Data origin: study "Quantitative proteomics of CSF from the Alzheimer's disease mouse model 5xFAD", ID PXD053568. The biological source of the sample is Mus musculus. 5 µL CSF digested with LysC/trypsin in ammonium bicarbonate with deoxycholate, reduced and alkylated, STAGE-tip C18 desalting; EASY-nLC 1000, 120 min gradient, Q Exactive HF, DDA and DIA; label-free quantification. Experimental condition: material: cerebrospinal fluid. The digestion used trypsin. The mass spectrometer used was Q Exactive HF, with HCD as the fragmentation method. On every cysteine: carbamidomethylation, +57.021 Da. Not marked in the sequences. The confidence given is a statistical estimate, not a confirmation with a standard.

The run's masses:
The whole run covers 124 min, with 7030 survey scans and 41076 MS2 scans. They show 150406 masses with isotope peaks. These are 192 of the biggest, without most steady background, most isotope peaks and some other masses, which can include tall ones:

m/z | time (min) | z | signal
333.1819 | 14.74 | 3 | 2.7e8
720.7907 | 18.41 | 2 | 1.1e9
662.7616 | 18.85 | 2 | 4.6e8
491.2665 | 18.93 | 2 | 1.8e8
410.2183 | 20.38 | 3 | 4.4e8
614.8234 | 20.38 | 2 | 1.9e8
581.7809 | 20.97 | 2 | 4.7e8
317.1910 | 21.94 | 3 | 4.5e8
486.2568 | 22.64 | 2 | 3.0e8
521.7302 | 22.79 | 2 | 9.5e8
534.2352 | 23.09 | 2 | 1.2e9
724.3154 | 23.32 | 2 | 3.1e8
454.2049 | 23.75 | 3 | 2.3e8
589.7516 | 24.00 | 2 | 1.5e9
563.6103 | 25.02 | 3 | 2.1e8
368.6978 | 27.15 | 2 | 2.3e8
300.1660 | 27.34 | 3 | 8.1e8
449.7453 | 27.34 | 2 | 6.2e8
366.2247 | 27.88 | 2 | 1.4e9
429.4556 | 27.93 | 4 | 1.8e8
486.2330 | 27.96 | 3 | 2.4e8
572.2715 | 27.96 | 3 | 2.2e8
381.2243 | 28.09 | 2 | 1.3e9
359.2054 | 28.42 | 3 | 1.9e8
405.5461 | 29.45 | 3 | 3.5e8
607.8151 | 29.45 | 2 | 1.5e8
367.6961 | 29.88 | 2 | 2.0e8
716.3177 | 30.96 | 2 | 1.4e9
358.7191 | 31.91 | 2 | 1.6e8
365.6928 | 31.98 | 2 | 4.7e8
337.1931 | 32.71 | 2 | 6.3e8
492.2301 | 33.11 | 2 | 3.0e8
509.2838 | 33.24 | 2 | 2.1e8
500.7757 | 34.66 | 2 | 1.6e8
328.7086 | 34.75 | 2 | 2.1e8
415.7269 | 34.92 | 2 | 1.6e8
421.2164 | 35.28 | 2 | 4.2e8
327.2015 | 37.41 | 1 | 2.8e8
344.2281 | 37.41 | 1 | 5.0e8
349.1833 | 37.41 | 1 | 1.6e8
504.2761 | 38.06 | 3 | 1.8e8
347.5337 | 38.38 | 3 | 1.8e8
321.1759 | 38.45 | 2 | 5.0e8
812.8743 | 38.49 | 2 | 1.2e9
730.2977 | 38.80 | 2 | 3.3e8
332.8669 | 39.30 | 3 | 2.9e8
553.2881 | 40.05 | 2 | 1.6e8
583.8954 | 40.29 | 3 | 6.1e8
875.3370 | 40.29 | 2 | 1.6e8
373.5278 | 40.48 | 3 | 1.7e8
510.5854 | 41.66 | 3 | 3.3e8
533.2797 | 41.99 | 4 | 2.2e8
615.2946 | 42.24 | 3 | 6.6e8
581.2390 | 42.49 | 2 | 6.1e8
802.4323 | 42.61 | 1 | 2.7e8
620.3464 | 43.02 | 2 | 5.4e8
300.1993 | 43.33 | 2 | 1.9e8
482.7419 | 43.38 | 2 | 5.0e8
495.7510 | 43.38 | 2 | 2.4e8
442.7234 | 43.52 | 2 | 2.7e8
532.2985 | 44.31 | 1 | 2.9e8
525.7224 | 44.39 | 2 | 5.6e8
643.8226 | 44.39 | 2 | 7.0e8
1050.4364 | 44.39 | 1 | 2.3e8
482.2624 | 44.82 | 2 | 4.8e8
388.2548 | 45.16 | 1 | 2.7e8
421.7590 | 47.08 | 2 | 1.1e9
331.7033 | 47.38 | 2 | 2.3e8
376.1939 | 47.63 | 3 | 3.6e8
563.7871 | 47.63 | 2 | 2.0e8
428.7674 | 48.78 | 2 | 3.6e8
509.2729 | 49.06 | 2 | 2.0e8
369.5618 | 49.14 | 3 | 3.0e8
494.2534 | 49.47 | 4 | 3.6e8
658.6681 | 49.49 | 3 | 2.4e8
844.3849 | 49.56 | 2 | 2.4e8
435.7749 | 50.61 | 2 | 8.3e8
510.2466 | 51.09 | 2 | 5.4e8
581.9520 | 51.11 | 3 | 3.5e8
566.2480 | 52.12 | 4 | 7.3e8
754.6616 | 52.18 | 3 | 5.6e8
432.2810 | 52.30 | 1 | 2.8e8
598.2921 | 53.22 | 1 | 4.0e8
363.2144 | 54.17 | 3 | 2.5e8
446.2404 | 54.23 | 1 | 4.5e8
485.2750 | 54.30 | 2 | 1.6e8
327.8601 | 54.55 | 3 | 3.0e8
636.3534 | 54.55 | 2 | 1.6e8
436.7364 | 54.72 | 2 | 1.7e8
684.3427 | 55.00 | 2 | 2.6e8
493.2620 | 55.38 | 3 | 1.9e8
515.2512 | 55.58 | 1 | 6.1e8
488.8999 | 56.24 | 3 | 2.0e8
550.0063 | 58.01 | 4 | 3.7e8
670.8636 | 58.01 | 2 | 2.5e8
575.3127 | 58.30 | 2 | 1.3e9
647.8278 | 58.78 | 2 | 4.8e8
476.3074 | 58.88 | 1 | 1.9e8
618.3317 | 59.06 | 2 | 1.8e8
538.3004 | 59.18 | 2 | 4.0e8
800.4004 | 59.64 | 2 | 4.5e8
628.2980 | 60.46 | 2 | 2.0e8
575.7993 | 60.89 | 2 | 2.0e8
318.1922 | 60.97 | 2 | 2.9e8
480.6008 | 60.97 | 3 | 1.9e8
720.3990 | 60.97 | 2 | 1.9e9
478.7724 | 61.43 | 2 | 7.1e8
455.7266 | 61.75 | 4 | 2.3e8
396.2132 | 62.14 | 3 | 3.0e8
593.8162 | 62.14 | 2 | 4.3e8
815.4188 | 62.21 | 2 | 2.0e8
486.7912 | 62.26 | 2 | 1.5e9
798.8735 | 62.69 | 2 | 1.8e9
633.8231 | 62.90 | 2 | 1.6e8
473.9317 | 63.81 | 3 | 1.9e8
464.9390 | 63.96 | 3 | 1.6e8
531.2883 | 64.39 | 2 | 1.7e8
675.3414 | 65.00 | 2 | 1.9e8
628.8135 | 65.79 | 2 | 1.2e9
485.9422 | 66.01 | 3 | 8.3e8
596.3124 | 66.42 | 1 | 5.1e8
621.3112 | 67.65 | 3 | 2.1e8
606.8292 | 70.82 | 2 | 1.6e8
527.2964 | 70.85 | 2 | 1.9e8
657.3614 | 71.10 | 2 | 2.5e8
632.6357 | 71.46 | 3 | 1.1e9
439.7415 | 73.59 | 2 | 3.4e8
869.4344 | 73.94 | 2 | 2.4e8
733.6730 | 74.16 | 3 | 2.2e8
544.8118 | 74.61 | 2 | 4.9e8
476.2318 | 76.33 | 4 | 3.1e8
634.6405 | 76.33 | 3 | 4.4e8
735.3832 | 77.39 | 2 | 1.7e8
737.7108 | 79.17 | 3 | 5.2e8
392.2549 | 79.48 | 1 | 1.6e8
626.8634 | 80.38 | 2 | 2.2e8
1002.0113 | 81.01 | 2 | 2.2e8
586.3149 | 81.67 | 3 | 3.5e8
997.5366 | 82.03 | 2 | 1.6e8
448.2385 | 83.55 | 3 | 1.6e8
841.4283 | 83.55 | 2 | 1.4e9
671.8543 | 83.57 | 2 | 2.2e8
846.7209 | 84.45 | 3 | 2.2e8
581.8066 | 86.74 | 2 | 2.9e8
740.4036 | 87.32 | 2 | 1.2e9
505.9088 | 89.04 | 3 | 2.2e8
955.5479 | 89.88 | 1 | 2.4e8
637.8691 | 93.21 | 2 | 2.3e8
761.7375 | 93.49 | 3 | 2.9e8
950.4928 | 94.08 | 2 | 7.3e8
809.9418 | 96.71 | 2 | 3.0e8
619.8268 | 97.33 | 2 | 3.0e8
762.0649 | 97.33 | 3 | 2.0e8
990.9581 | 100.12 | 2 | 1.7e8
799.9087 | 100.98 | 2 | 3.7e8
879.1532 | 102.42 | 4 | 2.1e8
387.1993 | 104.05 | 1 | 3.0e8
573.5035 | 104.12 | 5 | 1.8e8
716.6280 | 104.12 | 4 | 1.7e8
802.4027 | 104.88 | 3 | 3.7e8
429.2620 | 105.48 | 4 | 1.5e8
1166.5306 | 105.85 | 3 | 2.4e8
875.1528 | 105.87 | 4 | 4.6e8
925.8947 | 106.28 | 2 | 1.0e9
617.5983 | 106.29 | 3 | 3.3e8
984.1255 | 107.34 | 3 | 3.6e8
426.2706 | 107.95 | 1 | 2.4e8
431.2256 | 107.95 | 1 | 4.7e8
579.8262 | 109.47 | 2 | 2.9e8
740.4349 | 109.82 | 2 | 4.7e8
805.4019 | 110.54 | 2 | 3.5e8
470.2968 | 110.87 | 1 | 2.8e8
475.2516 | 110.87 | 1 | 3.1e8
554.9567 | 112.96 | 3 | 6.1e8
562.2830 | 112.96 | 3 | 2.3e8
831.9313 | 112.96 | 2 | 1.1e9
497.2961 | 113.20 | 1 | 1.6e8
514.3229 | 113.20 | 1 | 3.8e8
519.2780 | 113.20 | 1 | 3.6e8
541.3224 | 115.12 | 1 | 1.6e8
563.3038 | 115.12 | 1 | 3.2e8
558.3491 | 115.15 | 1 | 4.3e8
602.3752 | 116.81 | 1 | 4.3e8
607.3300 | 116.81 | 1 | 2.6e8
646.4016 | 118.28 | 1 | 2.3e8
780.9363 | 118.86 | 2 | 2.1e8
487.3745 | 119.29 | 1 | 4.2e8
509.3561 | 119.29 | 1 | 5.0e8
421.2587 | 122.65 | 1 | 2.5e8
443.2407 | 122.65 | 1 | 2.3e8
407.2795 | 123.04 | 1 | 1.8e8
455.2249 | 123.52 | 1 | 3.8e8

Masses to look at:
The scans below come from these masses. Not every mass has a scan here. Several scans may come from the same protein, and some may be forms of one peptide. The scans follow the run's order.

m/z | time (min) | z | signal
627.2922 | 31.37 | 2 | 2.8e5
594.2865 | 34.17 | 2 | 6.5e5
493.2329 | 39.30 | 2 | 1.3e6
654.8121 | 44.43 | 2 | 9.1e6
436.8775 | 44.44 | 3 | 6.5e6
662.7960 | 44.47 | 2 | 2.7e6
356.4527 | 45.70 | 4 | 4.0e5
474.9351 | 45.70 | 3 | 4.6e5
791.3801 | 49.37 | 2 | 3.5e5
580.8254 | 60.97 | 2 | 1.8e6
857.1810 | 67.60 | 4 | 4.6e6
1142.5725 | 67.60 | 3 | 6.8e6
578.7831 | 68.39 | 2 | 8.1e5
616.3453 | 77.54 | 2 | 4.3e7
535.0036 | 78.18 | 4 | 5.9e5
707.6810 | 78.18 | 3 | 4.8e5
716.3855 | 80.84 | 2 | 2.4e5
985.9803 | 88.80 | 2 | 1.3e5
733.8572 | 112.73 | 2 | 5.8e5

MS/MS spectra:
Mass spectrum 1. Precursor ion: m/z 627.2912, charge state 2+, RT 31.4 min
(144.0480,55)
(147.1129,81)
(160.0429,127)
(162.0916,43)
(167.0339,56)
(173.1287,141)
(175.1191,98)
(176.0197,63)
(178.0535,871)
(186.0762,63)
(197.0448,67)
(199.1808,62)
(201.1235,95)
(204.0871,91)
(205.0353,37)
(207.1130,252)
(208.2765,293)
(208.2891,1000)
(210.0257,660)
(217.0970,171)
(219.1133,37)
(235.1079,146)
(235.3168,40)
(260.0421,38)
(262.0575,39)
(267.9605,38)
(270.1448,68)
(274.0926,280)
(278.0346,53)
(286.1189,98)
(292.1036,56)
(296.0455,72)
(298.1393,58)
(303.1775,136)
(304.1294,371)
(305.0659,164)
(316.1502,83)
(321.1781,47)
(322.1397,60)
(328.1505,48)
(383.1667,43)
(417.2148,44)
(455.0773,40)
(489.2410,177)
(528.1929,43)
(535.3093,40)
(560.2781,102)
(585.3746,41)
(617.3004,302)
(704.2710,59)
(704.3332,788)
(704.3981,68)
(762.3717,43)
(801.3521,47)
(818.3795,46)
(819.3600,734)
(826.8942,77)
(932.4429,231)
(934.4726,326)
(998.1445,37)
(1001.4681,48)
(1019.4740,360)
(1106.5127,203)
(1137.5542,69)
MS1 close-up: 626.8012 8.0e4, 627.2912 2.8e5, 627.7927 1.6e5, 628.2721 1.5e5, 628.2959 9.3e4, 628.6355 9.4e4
Possible sequences:
1. FSSLDSGAGEQR (confidence 0.99)
From: Xylosyltransferase 1 (Xylt1, Q811B1)
Fragment ions: 704.33 -> y7, 819.36 -> y8, 304.13 -> b3-H2O, 1019.47 -> y10, 617.30 -> y6, 207.11 -> a2, 932.44 -> y9, 1106.51 -> y11, 489.24 -> y4, 217.10 -> b2-H2O, 235.11 -> b2, 173.13 -> int(SL-CO), 303.18 -> y2, 560.28 -> y5, 175.12 -> y1, 201.12 -> int(SL), 316.15 -> int(SLD), 322.14 -> b3, 298.14 -> int(SLD-H2O), 1001.47 -> y10-H2O, 801.35 -> y8-H2O, 417.21 -> b4-H2O

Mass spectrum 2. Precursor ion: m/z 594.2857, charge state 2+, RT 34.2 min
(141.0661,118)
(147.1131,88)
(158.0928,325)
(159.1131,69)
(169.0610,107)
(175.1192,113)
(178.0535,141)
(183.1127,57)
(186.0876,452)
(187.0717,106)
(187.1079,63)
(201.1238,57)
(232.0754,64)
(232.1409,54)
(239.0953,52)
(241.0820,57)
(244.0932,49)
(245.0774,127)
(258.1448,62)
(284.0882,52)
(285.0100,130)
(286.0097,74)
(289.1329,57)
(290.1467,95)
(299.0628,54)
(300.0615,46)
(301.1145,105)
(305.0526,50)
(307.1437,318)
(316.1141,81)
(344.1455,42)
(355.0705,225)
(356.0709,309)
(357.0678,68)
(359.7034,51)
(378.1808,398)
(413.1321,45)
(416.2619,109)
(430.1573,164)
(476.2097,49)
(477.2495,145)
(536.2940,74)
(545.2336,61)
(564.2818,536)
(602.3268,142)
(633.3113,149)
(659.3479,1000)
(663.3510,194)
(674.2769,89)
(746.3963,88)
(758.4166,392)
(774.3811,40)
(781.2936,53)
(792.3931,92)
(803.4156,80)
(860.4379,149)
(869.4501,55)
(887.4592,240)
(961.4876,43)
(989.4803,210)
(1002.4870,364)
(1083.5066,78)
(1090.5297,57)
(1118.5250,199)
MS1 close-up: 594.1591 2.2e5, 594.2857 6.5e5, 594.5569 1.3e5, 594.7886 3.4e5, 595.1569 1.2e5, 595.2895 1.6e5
Possible sequences:
1. NADEVGGEALGR (confidence 0.99)
From: a variant or close relative of Hemoglobin subunit beta-1 (Hbb-b1, P02088)
Fragment ions: 659.35 -> y7, 186.09 -> b2, 758.42 -> y8, 1002.49 -> y10, 158.09 -> a2, 887.46 -> y9, 430.16 -> b4, 602.33 -> y6, 245.08 -> int(DE), 175.12 -> y1, 416.26 -> y4, 169.06 -> b2-NH3, 187.07 -> int(AD), 301.11 -> b3, 316.11 -> int(ADE), 869.45 -> y9-H2O, 232.14 -> y2, 284.09 -> b3-NH3, 244.09 -> int(GGE), 413.13 -> b4-NH3, 344.15 -> int(DEV)

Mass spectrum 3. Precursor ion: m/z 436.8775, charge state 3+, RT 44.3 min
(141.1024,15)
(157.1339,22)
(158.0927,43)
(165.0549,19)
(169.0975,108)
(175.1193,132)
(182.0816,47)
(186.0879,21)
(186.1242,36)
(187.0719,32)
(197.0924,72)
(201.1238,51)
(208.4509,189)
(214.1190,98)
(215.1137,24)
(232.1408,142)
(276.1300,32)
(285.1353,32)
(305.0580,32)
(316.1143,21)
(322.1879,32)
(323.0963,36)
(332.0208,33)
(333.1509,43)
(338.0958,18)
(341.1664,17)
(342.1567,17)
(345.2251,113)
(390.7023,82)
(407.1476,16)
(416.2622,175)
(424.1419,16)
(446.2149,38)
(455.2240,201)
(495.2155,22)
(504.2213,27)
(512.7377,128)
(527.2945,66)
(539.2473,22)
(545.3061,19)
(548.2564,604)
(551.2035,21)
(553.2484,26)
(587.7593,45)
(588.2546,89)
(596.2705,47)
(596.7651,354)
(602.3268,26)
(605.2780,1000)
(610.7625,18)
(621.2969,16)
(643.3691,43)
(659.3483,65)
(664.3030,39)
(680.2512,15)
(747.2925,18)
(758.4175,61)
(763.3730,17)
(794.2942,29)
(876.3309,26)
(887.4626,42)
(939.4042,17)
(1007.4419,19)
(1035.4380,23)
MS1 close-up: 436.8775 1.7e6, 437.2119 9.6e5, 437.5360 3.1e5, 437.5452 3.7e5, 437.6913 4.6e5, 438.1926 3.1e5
Against scan 2, the neutral mass is about 121.05 Da heavier. The peaks in common include that scan's y1, y2, y4, y6, y7 and y8. Moved by the same mass: scan 2's b4 to 551.20 (b5 here).
Possible sequences:
1. VNADEVGGEALGR and a sodium ion in place of a proton (+21.982 Da), position not fixed by the fragments (confidence 0.90)
From: a variant or close relative of Hemoglobin subunit beta-1 (Hbb-b1, P02088)
Fragment ions: 605.28 -> y12++, 548.26 -> y11++, 596.77 -> y12-NH3++, 455.22 -> y9++, 416.26 -> y4, 232.14 -> y2, 175.12 -> y1, 512.74 -> y10++, 345.23 -> y3, 214.12 -> b2, 197.09 -> b2-NH3, 527.29 -> y5-H2O, 659.35 -> y7, 758.42 -> y8, 596.27 -> y12-H2O++, 158.09 -> y1-NH3, 446.21 -> y9-H2O++, 186.12 -> a2, 187.07 -> int(AD), 504.22 -> y10-NH3++, 602.33 -> y6, 876.33 -> b9-NH3, 215.11 -> y2-NH3, 539.25 -> y11-H2O++, 186.09 -> int(NA), 551.20 -> b5, 545.31 -> y5, 1007.44 -> y10-NH3, 338.10 -> int(ADE[Cation:Na]), 747.29 -> b8-NH3

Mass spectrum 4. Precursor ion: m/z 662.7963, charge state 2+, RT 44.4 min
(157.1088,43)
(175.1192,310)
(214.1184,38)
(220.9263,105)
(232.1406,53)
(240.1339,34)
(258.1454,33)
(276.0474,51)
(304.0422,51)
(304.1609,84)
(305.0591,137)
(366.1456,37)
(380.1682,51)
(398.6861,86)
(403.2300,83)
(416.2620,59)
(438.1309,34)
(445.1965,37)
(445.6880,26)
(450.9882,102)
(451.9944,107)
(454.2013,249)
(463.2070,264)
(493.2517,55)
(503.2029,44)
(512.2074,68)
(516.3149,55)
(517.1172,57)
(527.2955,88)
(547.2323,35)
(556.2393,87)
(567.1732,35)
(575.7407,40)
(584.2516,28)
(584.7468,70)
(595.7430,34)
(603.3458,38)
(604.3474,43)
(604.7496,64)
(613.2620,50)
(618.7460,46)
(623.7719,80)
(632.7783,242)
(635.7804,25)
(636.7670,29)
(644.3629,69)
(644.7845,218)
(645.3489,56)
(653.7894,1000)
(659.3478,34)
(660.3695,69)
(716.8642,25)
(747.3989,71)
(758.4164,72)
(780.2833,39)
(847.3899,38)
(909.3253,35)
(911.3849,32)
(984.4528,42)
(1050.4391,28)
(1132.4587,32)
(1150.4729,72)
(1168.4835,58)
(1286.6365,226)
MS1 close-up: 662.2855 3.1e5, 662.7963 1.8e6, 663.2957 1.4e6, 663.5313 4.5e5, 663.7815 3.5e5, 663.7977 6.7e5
Against scan 3, the neutral mass is about 15.97 Da heavier. Shared peaks include scan 3's b2, y1, y2, y4, y7 and y8. Moved by the same mass, divided by the ion's charge: that scan's b5 to 567.17, y11++ to 556.24, y12++ to 613.26.
Possible sequences:
1. VNADEVGGEALGR plus a calcium ion in place of two protons (+37.947 Da), site not determined (confidence 0.90)
From: a variant or close relative of Hemoglobin subunit beta-1 (Hbb-b1, P02088)
Fragment ions: 653.79 -> precursor-H2O++, 175.12 -> y1, 527.30 -> y5-H2O, 556.24 -> y11++, 758.42 -> y8, 1150.47 -> b12, 512.21 -> y10-NH3++, 604.75 -> y12-NH3++, 416.26 -> y4, 232.14 -> y2, 613.26 -> y12++, 157.11 -> y1-H2O, 780.28 -> b8, 214.12 -> b2, 909.33 -> b9, 547.23 -> y11-H2O++, 567.17 -> b5, 438.13 -> b4, 659.35 -> y7, 1132.46 -> b12-H2O

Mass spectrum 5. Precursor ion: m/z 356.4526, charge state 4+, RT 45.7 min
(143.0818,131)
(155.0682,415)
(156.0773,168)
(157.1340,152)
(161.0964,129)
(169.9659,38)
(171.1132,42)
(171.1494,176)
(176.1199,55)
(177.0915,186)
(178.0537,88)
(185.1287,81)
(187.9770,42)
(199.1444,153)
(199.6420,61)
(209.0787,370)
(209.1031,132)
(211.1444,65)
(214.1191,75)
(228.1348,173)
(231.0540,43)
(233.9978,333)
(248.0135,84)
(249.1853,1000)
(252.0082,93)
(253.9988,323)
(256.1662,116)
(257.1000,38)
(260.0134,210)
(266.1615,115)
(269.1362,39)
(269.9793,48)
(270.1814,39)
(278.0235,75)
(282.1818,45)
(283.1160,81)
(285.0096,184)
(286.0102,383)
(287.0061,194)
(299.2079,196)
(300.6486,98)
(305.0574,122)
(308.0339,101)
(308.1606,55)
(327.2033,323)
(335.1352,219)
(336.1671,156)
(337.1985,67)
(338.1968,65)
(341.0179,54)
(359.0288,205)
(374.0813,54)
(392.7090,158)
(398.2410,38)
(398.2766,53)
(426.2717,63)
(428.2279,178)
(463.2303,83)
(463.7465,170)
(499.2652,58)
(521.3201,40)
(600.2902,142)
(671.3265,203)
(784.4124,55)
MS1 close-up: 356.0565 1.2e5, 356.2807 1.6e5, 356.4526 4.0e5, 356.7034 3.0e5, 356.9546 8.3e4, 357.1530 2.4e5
Possible sequences:
1. VVAGVATALGHKYH (confidence 0.90)
From: a variant or close relative of Hemoglobin subunit beta-1 (Hbb-b1, P02088)
Fragment ions: 327.20 -> b4, 299.21 -> a4, 171.15 -> a2, 463.75 -> y8++, 156.08 -> y1, 199.14 -> b2, 426.27 -> b5, 499.27 -> y9++, 398.28 -> a5, 270.18 -> b3

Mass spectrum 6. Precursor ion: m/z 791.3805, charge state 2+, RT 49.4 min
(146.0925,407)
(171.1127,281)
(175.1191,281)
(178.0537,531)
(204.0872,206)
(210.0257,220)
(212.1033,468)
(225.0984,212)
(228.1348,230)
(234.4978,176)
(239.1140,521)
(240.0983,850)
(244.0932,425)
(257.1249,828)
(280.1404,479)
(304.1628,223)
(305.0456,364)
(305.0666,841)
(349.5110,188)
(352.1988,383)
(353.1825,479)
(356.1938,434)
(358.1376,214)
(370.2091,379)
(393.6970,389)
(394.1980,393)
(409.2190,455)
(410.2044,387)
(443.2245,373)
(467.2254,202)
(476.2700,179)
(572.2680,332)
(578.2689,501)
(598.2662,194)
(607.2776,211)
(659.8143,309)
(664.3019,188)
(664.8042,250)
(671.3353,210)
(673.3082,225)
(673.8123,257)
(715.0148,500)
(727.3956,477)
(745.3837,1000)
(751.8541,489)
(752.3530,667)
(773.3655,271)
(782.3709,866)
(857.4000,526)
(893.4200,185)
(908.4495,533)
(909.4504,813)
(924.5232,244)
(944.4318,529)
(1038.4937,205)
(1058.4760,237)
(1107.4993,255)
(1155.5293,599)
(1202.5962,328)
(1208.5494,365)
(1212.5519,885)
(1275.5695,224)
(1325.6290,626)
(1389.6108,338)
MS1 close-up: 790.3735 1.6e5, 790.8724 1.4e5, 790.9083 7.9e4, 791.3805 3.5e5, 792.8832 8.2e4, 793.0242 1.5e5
Possible sequences:
1. QQLGPNSGEVESHLS (confidence 0.99)
From: Apolipoprotein A-IV (Apoa4, P06728)
Fragment ions: 1212.55 -> y12, 240.10 -> b2-NH3, 257.12 -> b2, 1325.63 -> y13, 1155.53 -> y11, 944.43 -> y9, 857.40 -> y8, 239.11 -> b2-H2O, 578.27 -> y11++, 353.18 -> b3-NH3, 212.10 -> int(PN), 409.22 -> b4-H2O, 356.19 -> y3, 410.20 -> b4-NH3, 352.20 -> b3-H2O, 370.21 -> b3, 443.22 -> y4, 1208.55 -> b12-H2O, 572.27 -> y5, 171.11 -> int(LG), 673.81 -> b13-H2O++ M+1, 1058.48 -> y10, 673.31 -> b13-H2O++, 225.10 -> int(SH), 671.34 -> y6, 467.23 -> int(ESHL), 598.27 -> y12-NH3++, 893.42 -> b9-H2O

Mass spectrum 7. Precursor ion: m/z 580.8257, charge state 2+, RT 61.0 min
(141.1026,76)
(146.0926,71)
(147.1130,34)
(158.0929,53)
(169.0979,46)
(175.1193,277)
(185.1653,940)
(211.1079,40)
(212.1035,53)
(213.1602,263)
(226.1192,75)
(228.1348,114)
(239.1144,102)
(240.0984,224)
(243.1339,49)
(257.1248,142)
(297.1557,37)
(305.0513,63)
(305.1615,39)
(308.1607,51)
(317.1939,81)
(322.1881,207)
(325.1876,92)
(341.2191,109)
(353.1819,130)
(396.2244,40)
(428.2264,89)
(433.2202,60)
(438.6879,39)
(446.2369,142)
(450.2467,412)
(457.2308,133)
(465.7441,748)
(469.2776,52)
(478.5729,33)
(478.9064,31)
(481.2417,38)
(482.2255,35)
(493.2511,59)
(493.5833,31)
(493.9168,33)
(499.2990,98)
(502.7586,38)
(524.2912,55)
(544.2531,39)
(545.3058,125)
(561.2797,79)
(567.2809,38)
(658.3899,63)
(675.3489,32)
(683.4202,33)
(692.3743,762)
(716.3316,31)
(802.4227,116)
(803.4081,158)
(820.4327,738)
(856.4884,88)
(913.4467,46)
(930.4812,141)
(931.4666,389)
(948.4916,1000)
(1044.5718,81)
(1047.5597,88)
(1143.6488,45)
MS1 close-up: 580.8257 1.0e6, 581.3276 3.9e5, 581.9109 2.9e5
Possible sequences:
1. LVQQLEQFR (confidence 0.99)
From: Apolipoprotein A-IV (Apoa4, P06728)
Fragment ions: 948.49 -> y7, 185.17 -> a2, 692.37 -> y5, 465.74 -> y7-H2O++, 820.43 -> y6, 450.25 -> y3, 931.47 -> y7-NH3, 175.12 -> y1, 213.16 -> b2, 322.19 -> y2, 803.41 -> y6-NH3, 257.12 -> int(QQ), 930.48 -> y7-H2O, 802.42 -> y6-H2O, 228.13 -> int(VQ), 341.22 -> b3, 1047.56 -> y8, 561.28 -> y4-H2O, 433.22 -> y3-NH3, 158.09 -> y1-NH3, 469.28 -> b4, 243.13 -> int(LE), 305.16 -> y2-NH3, 675.35 -> y5-NH3

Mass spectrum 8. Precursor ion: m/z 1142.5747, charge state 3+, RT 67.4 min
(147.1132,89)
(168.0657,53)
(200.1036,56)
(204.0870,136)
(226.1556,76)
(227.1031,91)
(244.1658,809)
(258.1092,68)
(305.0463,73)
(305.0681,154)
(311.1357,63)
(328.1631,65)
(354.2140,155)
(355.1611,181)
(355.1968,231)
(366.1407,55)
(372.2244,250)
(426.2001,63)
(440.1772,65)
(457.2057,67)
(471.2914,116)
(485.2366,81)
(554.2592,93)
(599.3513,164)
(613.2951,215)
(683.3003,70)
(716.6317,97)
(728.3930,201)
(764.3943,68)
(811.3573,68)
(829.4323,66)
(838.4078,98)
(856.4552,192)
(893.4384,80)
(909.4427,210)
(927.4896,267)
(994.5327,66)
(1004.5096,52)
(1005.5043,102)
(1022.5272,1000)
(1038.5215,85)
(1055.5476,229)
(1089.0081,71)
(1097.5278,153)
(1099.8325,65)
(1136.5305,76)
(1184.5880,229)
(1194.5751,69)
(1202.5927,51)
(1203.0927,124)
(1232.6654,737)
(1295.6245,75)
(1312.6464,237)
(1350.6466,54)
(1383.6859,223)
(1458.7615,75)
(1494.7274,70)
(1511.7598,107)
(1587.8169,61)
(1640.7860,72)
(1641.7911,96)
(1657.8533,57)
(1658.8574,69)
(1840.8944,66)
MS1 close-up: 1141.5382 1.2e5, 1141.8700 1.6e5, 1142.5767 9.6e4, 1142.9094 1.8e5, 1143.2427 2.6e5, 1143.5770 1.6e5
Possible sequences:
1. KGSPDQPQALPLPEQAQEQAQEQAQEQVQPK (confidence 0.99)
From: Apolipoprotein A-IV (Apoa4, P06728)
Fragment ions: 1022.53 -> b10, 244.17 -> y2, 1232.67 -> b12, 927.49 -> y8, 372.22 -> y3, 1312.65 -> y11, 355.20 -> y3-NH3, 1055.55 -> y9, 1184.59 -> y10, 1383.69 -> y12, 613.30 -> b6, 909.44 -> b9, 728.39 -> y6, 856.46 -> y7, 355.16 -> int(PEQ), 599.35 -> y5, 354.21 -> y3-H2O, 1097.53 -> y19++, 1203.09 -> y21++ M+1, 471.29 -> y4, 1005.50 -> b10-NH3, 838.41 -> b8, 1641.79 -> y14 M+1, 554.26 -> int(PEQAQ), 227.10 -> int(PE), 147.11 -> y1, 1038.52 -> y9-NH3, 485.24 -> b5, 226.16 -> y2-H2O, 1295.62 -> y11-NH3, 1458.76 -> b14, 1640.79 -> y14, 1089.01 -> y19-NH3++, 1494.73 -> y13-NH3, 683.30 -> int(PEQAQE), 1658.86 -> b16 M+1, 258.11 -> int(EQ), 457.21 -> int(EQAQ), 994.53 -> a10, 829.43 -> b16++, 328.16 -> int(QAQ), 426.20 -> int(PEQA), 1657.85 -> b16, 200.10 -> int(QA), 1004.51 -> b10-H2O, 1202.59 -> y21++

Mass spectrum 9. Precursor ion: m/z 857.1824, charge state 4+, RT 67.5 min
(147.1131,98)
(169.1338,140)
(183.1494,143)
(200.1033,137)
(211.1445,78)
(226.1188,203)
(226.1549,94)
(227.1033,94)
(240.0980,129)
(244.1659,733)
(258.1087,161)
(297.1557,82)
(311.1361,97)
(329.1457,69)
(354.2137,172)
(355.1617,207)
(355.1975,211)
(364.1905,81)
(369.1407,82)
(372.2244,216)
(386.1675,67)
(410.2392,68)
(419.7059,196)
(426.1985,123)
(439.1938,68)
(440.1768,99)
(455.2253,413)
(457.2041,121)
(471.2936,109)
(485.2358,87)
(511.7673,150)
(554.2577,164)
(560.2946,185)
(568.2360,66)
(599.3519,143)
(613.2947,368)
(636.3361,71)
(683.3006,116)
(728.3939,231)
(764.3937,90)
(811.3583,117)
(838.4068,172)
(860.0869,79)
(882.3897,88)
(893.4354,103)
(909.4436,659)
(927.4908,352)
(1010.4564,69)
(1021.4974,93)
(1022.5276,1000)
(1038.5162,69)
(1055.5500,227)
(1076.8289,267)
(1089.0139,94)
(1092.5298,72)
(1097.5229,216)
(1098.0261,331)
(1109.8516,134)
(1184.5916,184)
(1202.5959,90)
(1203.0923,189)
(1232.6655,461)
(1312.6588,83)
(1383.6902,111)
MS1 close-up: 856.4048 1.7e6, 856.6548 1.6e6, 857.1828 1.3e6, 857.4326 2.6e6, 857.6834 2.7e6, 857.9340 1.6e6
The same neutral mass as scan 8, in a different charge state and at about the same time. Shared peaks include that scan's y6, y8, y9, y10, y11, y12, y19++ and y21++.
Possible sequences:
1. KGSPDQPQALPLPEQAQEQAQEQAQEQVQPK (confidence 0.99)
From: Apolipoprotein A-IV (Apoa4, P06728)
Fragment ions: 1022.53 -> b10, 244.17 -> y2, 909.44 -> b9, 1232.67 -> b12, 455.23 -> b9++, 613.29 -> b6, 927.49 -> y8, 1098.03 -> y19++ M+1, 728.39 -> y6, 1055.55 -> y9, 372.22 -> y3, 1097.52 -> y19++, 355.20 -> y3-NH3, 355.16 -> int(PEQ), 226.12 -> int(QP), 419.71 -> b8++, 1203.09 -> y21++ M+1, 560.29 -> b11++, 1184.59 -> y10, 838.41 -> b8, 354.21 -> y3-H2O, 554.26 -> int(PEQAQ), 258.11 -> int(EQ), 511.77 -> b10++, 183.15 -> int(LP-CO), 599.35 -> y5, 200.10 -> int(QA), 240.10 -> int(EQ-H2O), 426.20 -> int(PEQA), 457.20 -> int(EQAQ), 683.30 -> int(PEQAQE), 1383.69 -> y12, 471.29 -> y4, 147.11 -> y1, 311.14 -> int(EQA-H2O), 227.10 -> int(PE), 1089.01 -> y19-NH3++, 226.15 -> y2-H2O, 1202.60 -> y21++, 485.24 -> b5, 1312.66 -> y11, 297.16 -> int(PQA), 211.14 -> int(LP), 636.34 -> int(PLPEQA), 1038.52 -> y9-NH3, 329.15 -> int(EQA), 410.24 -> int(PQAL), 386.17 -> int(QEQ)

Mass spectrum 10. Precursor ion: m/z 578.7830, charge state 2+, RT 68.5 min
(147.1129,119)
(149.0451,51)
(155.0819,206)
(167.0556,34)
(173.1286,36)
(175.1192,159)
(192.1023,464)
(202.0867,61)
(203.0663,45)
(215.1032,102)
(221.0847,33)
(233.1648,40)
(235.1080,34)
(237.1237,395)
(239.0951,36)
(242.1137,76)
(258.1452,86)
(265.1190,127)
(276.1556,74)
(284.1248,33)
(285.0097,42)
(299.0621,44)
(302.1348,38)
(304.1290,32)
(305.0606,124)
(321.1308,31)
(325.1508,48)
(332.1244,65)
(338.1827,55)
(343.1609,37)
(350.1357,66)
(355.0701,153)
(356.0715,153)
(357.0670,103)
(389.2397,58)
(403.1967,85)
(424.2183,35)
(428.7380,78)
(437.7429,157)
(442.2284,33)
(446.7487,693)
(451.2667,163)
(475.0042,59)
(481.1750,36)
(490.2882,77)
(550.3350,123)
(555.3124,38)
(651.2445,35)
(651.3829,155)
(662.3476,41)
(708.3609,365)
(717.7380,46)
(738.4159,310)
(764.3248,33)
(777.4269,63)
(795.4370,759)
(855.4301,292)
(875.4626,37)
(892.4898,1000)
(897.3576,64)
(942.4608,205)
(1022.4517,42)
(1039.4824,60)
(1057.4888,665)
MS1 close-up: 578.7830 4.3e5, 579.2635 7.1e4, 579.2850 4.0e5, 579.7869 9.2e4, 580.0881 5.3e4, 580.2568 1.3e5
Possible sequences:
1. VN[Deamidated]SFMSTLEK (confidence 0.99)
From: Apolipoprotein A-IV (Apoa4, P06728)
Fragment ions: 1057.49 -> y9, 708.36 -> y6, 855.43 -> y7, 942.46 -> y8, 147.11 -> y1, 215.10 -> b2, 258.15 -> y2-H2O, 490.29 -> y4, 276.16 -> y2, 350.14 -> int(N[Deamidated]SF), 332.12 -> int(N[Deamidated]SF-H2O), 1039.48 -> y9-H2O, 389.24 -> y3, 302.13 -> b3, 481.18 -> int(N[Deamidated]SFM), 284.12 -> b3-H2O

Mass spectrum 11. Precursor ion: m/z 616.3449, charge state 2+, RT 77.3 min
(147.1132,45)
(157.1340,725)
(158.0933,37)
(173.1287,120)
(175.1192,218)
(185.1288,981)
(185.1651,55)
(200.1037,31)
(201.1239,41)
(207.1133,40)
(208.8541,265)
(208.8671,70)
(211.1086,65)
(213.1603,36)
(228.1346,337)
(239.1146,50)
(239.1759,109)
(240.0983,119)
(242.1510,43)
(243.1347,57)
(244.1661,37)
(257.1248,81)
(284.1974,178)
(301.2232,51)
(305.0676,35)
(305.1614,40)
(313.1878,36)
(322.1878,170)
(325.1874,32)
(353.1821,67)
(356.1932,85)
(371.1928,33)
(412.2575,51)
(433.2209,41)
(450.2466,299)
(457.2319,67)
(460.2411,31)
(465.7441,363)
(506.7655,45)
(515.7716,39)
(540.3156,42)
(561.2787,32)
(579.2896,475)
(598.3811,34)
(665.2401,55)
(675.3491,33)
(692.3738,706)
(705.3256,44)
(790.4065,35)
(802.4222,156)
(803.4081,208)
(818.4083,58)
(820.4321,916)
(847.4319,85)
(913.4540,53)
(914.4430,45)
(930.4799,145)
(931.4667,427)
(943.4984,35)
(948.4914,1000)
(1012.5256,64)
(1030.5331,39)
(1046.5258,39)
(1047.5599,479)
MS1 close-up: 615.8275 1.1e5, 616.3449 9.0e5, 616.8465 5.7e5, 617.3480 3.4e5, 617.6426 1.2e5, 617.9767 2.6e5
Relative to scan 7, this peptide measures about 71.04 Da heavier. Shared peaks include that scan's y1, y2, y3, y5, y6, y7 and y8. Moved by the same mass: scan 7's b2 to 284.20 (b3 here), b3 to 412.26 (b4 here), b4 to 540.32 (b5 here).
Possible sequences:
1. ALVQQLEQFR (confidence 0.99)
From: Apolipoprotein A-IV (Apoa4, P06728)
Fragment ions: 948.49 -> y7, 185.13 -> b2, 820.43 -> y6, 157.13 -> a2, 692.37 -> y5, 1047.56 -> y8, 579.29 -> y4, 931.47 -> y7-NH3, 465.74 -> y7-H2O++, 228.13 -> int(VQ), 450.25 -> y3, 175.12 -> y1, 803.41 -> y6-NH3, 284.20 -> b3, 322.19 -> y2, 802.42 -> y6-H2O, 930.48 -> y7-H2O, 356.19 -> int(VQQ), 257.12 -> int(QQ), 353.18 -> int(QLE-H2O), 243.13 -> int(LE), 185.17 -> int(LV-CO), 412.26 -> b4, 242.15 -> int(QL), 540.32 -> b5, 433.22 -> y3-NH3, 305.16 -> y2-NH3, 515.77 -> y8-NH3++, 1030.53 -> y8-NH3, 158.09 -> y1-NH3, 213.16 -> int(LV), 371.19 -> int(QLE), 675.35 -> y5-NH3, 561.28 -> y4-H2O

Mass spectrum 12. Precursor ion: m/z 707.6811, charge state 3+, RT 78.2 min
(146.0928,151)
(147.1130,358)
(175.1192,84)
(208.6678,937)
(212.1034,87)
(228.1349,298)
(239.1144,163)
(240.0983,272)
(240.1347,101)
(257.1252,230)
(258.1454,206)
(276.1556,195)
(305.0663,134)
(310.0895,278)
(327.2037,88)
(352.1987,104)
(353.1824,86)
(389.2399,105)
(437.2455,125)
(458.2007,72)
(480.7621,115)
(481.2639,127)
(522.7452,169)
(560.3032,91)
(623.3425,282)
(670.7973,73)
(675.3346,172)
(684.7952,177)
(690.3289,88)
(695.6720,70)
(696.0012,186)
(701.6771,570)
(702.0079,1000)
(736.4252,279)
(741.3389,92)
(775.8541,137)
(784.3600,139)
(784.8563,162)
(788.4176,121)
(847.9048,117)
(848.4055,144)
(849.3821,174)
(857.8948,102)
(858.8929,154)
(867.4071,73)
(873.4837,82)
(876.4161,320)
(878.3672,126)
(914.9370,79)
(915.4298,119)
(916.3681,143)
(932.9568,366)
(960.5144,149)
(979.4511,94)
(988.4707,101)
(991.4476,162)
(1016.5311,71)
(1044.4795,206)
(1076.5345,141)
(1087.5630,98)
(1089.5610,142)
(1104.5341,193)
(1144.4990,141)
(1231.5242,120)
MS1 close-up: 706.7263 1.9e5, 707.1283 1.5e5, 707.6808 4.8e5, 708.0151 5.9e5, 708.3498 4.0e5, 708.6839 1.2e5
Possible sequences:
1. QQLGPNSGEVESHLSFLEK with a sodium ion in place of a proton (+21.982 Da); the site is not settled (confidence 0.90)
From: Apolipoprotein A-IV (Apoa4, P06728)
Fragment ions: 702.01 -> precursor-NH3+++, 701.68 -> precursor-H2O+++, 932.96 -> y17++, 147.11 -> y1, 876.42 -> y16++, 623.34 -> y5, 736.43 -> y6, 240.10 -> b2-NH3, 257.13 -> b2, 258.15 -> y2-H2O, 276.16 -> y2, 684.80 -> b13-NH3++, 239.11 -> b2-H2O, 784.86 -> b15-NH3++, 960.51 -> y8, 848.41 -> y15++ M+1, 1089.56 -> y9, 1144.50 -> b11-NH3, 784.36 -> b15-H2O++, 481.26 -> y8++ M+1, 437.25 -> y7++, 1231.52 -> b12-NH3, 847.90 -> y15++, 480.76 -> y8++, 389.24 -> y3, 352.20 -> b3-H2O, 857.89 -> b16-H2O++, 988.47 -> y18-NH3++, 979.45 -> b18-NH3++, 741.34 -> b14-NH3++, 690.33 -> y12-NH3++, 212.10 -> int(PN), 353.18 -> b3-NH3, 873.48 -> y7, 914.94 -> b17-NH3++, 867.41 -> y16-H2O++

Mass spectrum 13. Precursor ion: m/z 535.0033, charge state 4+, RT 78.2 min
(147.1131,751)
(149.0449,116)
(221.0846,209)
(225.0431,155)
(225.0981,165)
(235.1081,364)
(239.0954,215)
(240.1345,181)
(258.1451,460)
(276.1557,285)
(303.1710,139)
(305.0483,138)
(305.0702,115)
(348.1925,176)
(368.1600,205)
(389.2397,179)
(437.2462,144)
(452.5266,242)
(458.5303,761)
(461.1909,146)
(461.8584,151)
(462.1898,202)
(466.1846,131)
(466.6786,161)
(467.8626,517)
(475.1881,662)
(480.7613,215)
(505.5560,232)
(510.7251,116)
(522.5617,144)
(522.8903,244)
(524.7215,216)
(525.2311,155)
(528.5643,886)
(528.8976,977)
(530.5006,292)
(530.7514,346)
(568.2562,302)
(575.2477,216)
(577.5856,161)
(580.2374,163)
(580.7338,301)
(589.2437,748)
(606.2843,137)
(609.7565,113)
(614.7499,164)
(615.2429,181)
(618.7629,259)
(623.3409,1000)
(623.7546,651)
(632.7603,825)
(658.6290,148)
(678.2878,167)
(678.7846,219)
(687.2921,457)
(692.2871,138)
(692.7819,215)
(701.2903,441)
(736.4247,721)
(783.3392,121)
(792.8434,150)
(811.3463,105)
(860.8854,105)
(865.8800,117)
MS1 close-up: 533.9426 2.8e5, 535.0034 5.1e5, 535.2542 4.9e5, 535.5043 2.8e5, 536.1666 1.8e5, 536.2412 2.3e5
Possible sequences:
1. QQLGPNSGEVESHLSFLEK with a calcium ion in place of two protons (+37.947 Da); the site is not settled (confidence 0.40)
From: Apolipoprotein A-IV (Apoa4, P06728), if the peptide is right
Fragment ions: 623.34 -> y5, 147.11 -> y1, 736.42 -> y6, 258.15 -> y2-H2O, 701.29 -> b13++, 530.75 -> precursor-NH3++++, 530.50 -> precursor-H2O++++, 276.16 -> y2, 480.76 -> y8++, 692.78 -> b13-NH3++, 389.24 -> y3, 348.19 -> int(LSF), 437.25 -> y7++, 303.17 -> y5-H2O++, 692.29 -> b13-H2O++, 865.88 -> b16-H2O++

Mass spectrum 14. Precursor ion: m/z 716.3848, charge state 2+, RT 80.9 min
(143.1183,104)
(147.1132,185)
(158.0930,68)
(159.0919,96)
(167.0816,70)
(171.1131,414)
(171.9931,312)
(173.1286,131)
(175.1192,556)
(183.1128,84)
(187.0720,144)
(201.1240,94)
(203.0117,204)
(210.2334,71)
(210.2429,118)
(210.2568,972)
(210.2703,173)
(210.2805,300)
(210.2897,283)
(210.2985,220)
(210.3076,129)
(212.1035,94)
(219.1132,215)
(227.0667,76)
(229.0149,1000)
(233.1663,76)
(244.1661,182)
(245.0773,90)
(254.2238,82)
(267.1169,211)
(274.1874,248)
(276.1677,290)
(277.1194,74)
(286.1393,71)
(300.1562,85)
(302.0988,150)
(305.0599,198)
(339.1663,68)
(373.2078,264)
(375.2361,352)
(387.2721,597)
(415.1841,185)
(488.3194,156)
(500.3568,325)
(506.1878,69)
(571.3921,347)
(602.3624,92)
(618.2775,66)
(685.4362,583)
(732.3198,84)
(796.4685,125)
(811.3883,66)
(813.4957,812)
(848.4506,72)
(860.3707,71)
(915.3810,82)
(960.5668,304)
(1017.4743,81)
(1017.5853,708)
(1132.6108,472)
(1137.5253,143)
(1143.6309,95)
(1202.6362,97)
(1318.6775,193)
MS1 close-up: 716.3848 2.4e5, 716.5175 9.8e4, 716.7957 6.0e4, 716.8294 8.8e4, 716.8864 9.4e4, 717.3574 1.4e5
Possible sequences:
1. LGEDGFQNAILVR (confidence 0.75)
Fragment ions: 813.50 -> y7, 1017.59 -> y9, 387.27 -> y3, 685.44 -> y6, 175.12 -> y1, 1132.61 -> y10, 171.11 -> b2, 571.39 -> y5, 500.36 -> y4, 960.57 -> y8, 274.19 -> y2, 1318.68 -> y12, 415.18 -> b4, 302.10 -> int(GED), 187.07 -> int(GE), 796.47 -> y7-NH3, 143.12 -> a2, 245.08 -> int(ED), 300.16 -> b3, 915.38 -> b9-NH3, 227.07 -> int(ED-H2O), 158.09 -> y1-NH3

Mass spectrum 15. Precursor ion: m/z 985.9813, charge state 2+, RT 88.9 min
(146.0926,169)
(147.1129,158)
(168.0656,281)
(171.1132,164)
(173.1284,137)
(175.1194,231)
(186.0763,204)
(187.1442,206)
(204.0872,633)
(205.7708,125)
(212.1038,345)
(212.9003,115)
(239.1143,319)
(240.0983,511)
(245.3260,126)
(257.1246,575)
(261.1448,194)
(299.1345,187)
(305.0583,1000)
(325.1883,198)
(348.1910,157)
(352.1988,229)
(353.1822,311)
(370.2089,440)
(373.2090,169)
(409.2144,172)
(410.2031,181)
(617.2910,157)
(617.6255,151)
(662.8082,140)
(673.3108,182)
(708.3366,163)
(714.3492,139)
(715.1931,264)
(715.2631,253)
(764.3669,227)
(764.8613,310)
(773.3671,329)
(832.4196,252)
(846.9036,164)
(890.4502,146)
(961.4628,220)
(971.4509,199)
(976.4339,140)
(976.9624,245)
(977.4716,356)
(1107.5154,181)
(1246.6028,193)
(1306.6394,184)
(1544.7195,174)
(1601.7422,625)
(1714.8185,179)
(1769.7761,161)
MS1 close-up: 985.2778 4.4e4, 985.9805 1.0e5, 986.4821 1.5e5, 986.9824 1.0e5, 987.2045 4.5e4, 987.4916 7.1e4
Compared with scan 6, the neutral mass is about 389.20 Da heavier. Shared peaks include scan 6's b2 and b3. Shifted by that mass: scan 6's y4 to 832.42 (y7 here), y5 to 961.46 (y8 here), y8 to 1246.60 (y11 here), y11 to 1544.72 (y14 here), y12 to 1601.74 (y15 here).
Possible sequences:
1. QQLGPNSGEVESHLSFLE (confidence 0.90)
From: Apolipoprotein A-IV (Apoa4, P06728)
Fragment ions: 1601.74 -> y15, 257.12 -> b2, 240.10 -> b2-NH3, 370.21 -> b3, 977.47 -> precursor-NH3++, 212.10 -> int(PN), 773.37 -> b15-H2O++, 239.11 -> b2-H2O, 353.18 -> b3-NH3, 832.42 -> y7, 976.96 -> precursor-H2O++, 352.20 -> b3-H2O, 764.37 -> b8-H2O, 961.46 -> y8, 261.14 -> y2, 1246.60 -> y11, 299.13 -> int(PNS), 673.31 -> b13-H2O++, 410.20 -> b4-NH3, 1714.82 -> y16, 1544.72 -> y14, 846.90 -> b16-H2O++, 171.11 -> int(LG), 708.34 -> b7-NH3, 348.19 -> int(LSF)

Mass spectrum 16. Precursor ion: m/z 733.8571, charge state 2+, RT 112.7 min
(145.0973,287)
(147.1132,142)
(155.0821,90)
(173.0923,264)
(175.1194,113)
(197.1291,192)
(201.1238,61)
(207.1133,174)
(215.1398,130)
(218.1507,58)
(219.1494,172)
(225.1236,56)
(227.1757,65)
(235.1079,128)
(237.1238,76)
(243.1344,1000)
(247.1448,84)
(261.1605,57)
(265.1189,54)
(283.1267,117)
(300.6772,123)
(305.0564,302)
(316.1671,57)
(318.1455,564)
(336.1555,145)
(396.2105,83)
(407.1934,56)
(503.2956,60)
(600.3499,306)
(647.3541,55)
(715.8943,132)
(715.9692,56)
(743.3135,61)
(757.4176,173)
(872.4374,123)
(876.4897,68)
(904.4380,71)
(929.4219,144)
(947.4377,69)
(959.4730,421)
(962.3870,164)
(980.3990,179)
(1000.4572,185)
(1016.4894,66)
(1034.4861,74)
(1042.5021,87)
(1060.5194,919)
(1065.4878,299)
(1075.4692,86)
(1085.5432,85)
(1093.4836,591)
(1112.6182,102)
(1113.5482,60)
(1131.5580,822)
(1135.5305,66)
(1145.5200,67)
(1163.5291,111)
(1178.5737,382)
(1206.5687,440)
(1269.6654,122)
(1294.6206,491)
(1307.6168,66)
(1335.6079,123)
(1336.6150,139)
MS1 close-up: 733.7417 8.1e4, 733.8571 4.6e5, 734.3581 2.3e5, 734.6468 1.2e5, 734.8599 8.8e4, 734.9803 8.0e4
Possible sequences: unassigned

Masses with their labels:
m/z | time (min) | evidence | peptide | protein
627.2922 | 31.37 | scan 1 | FSSLDSGAGEQR | Xylt1
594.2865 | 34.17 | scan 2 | NADEVGGEALGR | a variant or close relative of Hbb-b1
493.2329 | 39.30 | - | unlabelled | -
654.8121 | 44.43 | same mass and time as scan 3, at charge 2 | VNADEVGGEALGR, carrying a sodium ion in place of a proton (+21.982 Da) at an undetermined site | a variant or close relative of Hbb-b1
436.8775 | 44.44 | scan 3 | VNADEVGGEALGR + a sodium ion in place of a proton (+21.982 Da) (site open) | a variant or close relative of Hbb-b1
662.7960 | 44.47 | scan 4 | VNADEVGGEALGR + a calcium ion in place of two protons (+37.947 Da) (site open) | a variant or close relative of Hbb-b1
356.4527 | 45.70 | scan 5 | VVAGVATALGHKYH | a variant or close relative of Hbb-b1
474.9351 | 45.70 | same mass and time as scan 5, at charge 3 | VVAGVATALGHKYH | a variant or close relative of Hbb-b1
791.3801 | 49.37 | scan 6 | QQLGPNSGEVESHLS | Apoa4
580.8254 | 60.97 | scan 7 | LVQQLEQFR | Apoa4
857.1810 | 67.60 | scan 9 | KGSPDQPQALPLPEQAQEQAQEQAQEQVQPK | Apoa4
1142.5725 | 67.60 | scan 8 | KGSPDQPQALPLPEQAQEQAQEQAQEQVQPK | Apoa4
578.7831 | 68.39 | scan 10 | VN[Deamidated]SFMSTLEK | Apoa4
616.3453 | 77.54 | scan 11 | ALVQQLEQFR | Apoa4
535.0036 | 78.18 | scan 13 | QQLGPNSGEVESHLSFLEK and a calcium ion in place of two protons (+37.947 Da), position not fixed by the fragments (only a guess) | Apoa4, if the peptide is right
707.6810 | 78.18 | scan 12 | QQLGPNSGEVESHLSFLEK with a sodium ion in place of a proton (+21.982 Da) (unlocalised) | Apoa4
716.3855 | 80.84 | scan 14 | LGEDGFQNAILVR (uncertain) | -
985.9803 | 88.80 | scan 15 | QQLGPNSGEVESHLSFLE | Apoa4
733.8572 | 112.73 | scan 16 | unlabelled | -

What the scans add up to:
- Scans 2, 3, 4 and 5: 3 peptides of Hemoglobin subunit beta-1 (Hbb-b1, P02088) or of its close relatives.
- Scans 6, 7, 8, 9, 10, 11, 12 and 15: 7 peptides of Apolipoprotein A-IV (Apoa4, P06728). These scans cover residues 317-345 and 351-391 of its 395 residues. Scan 13 may belong here too.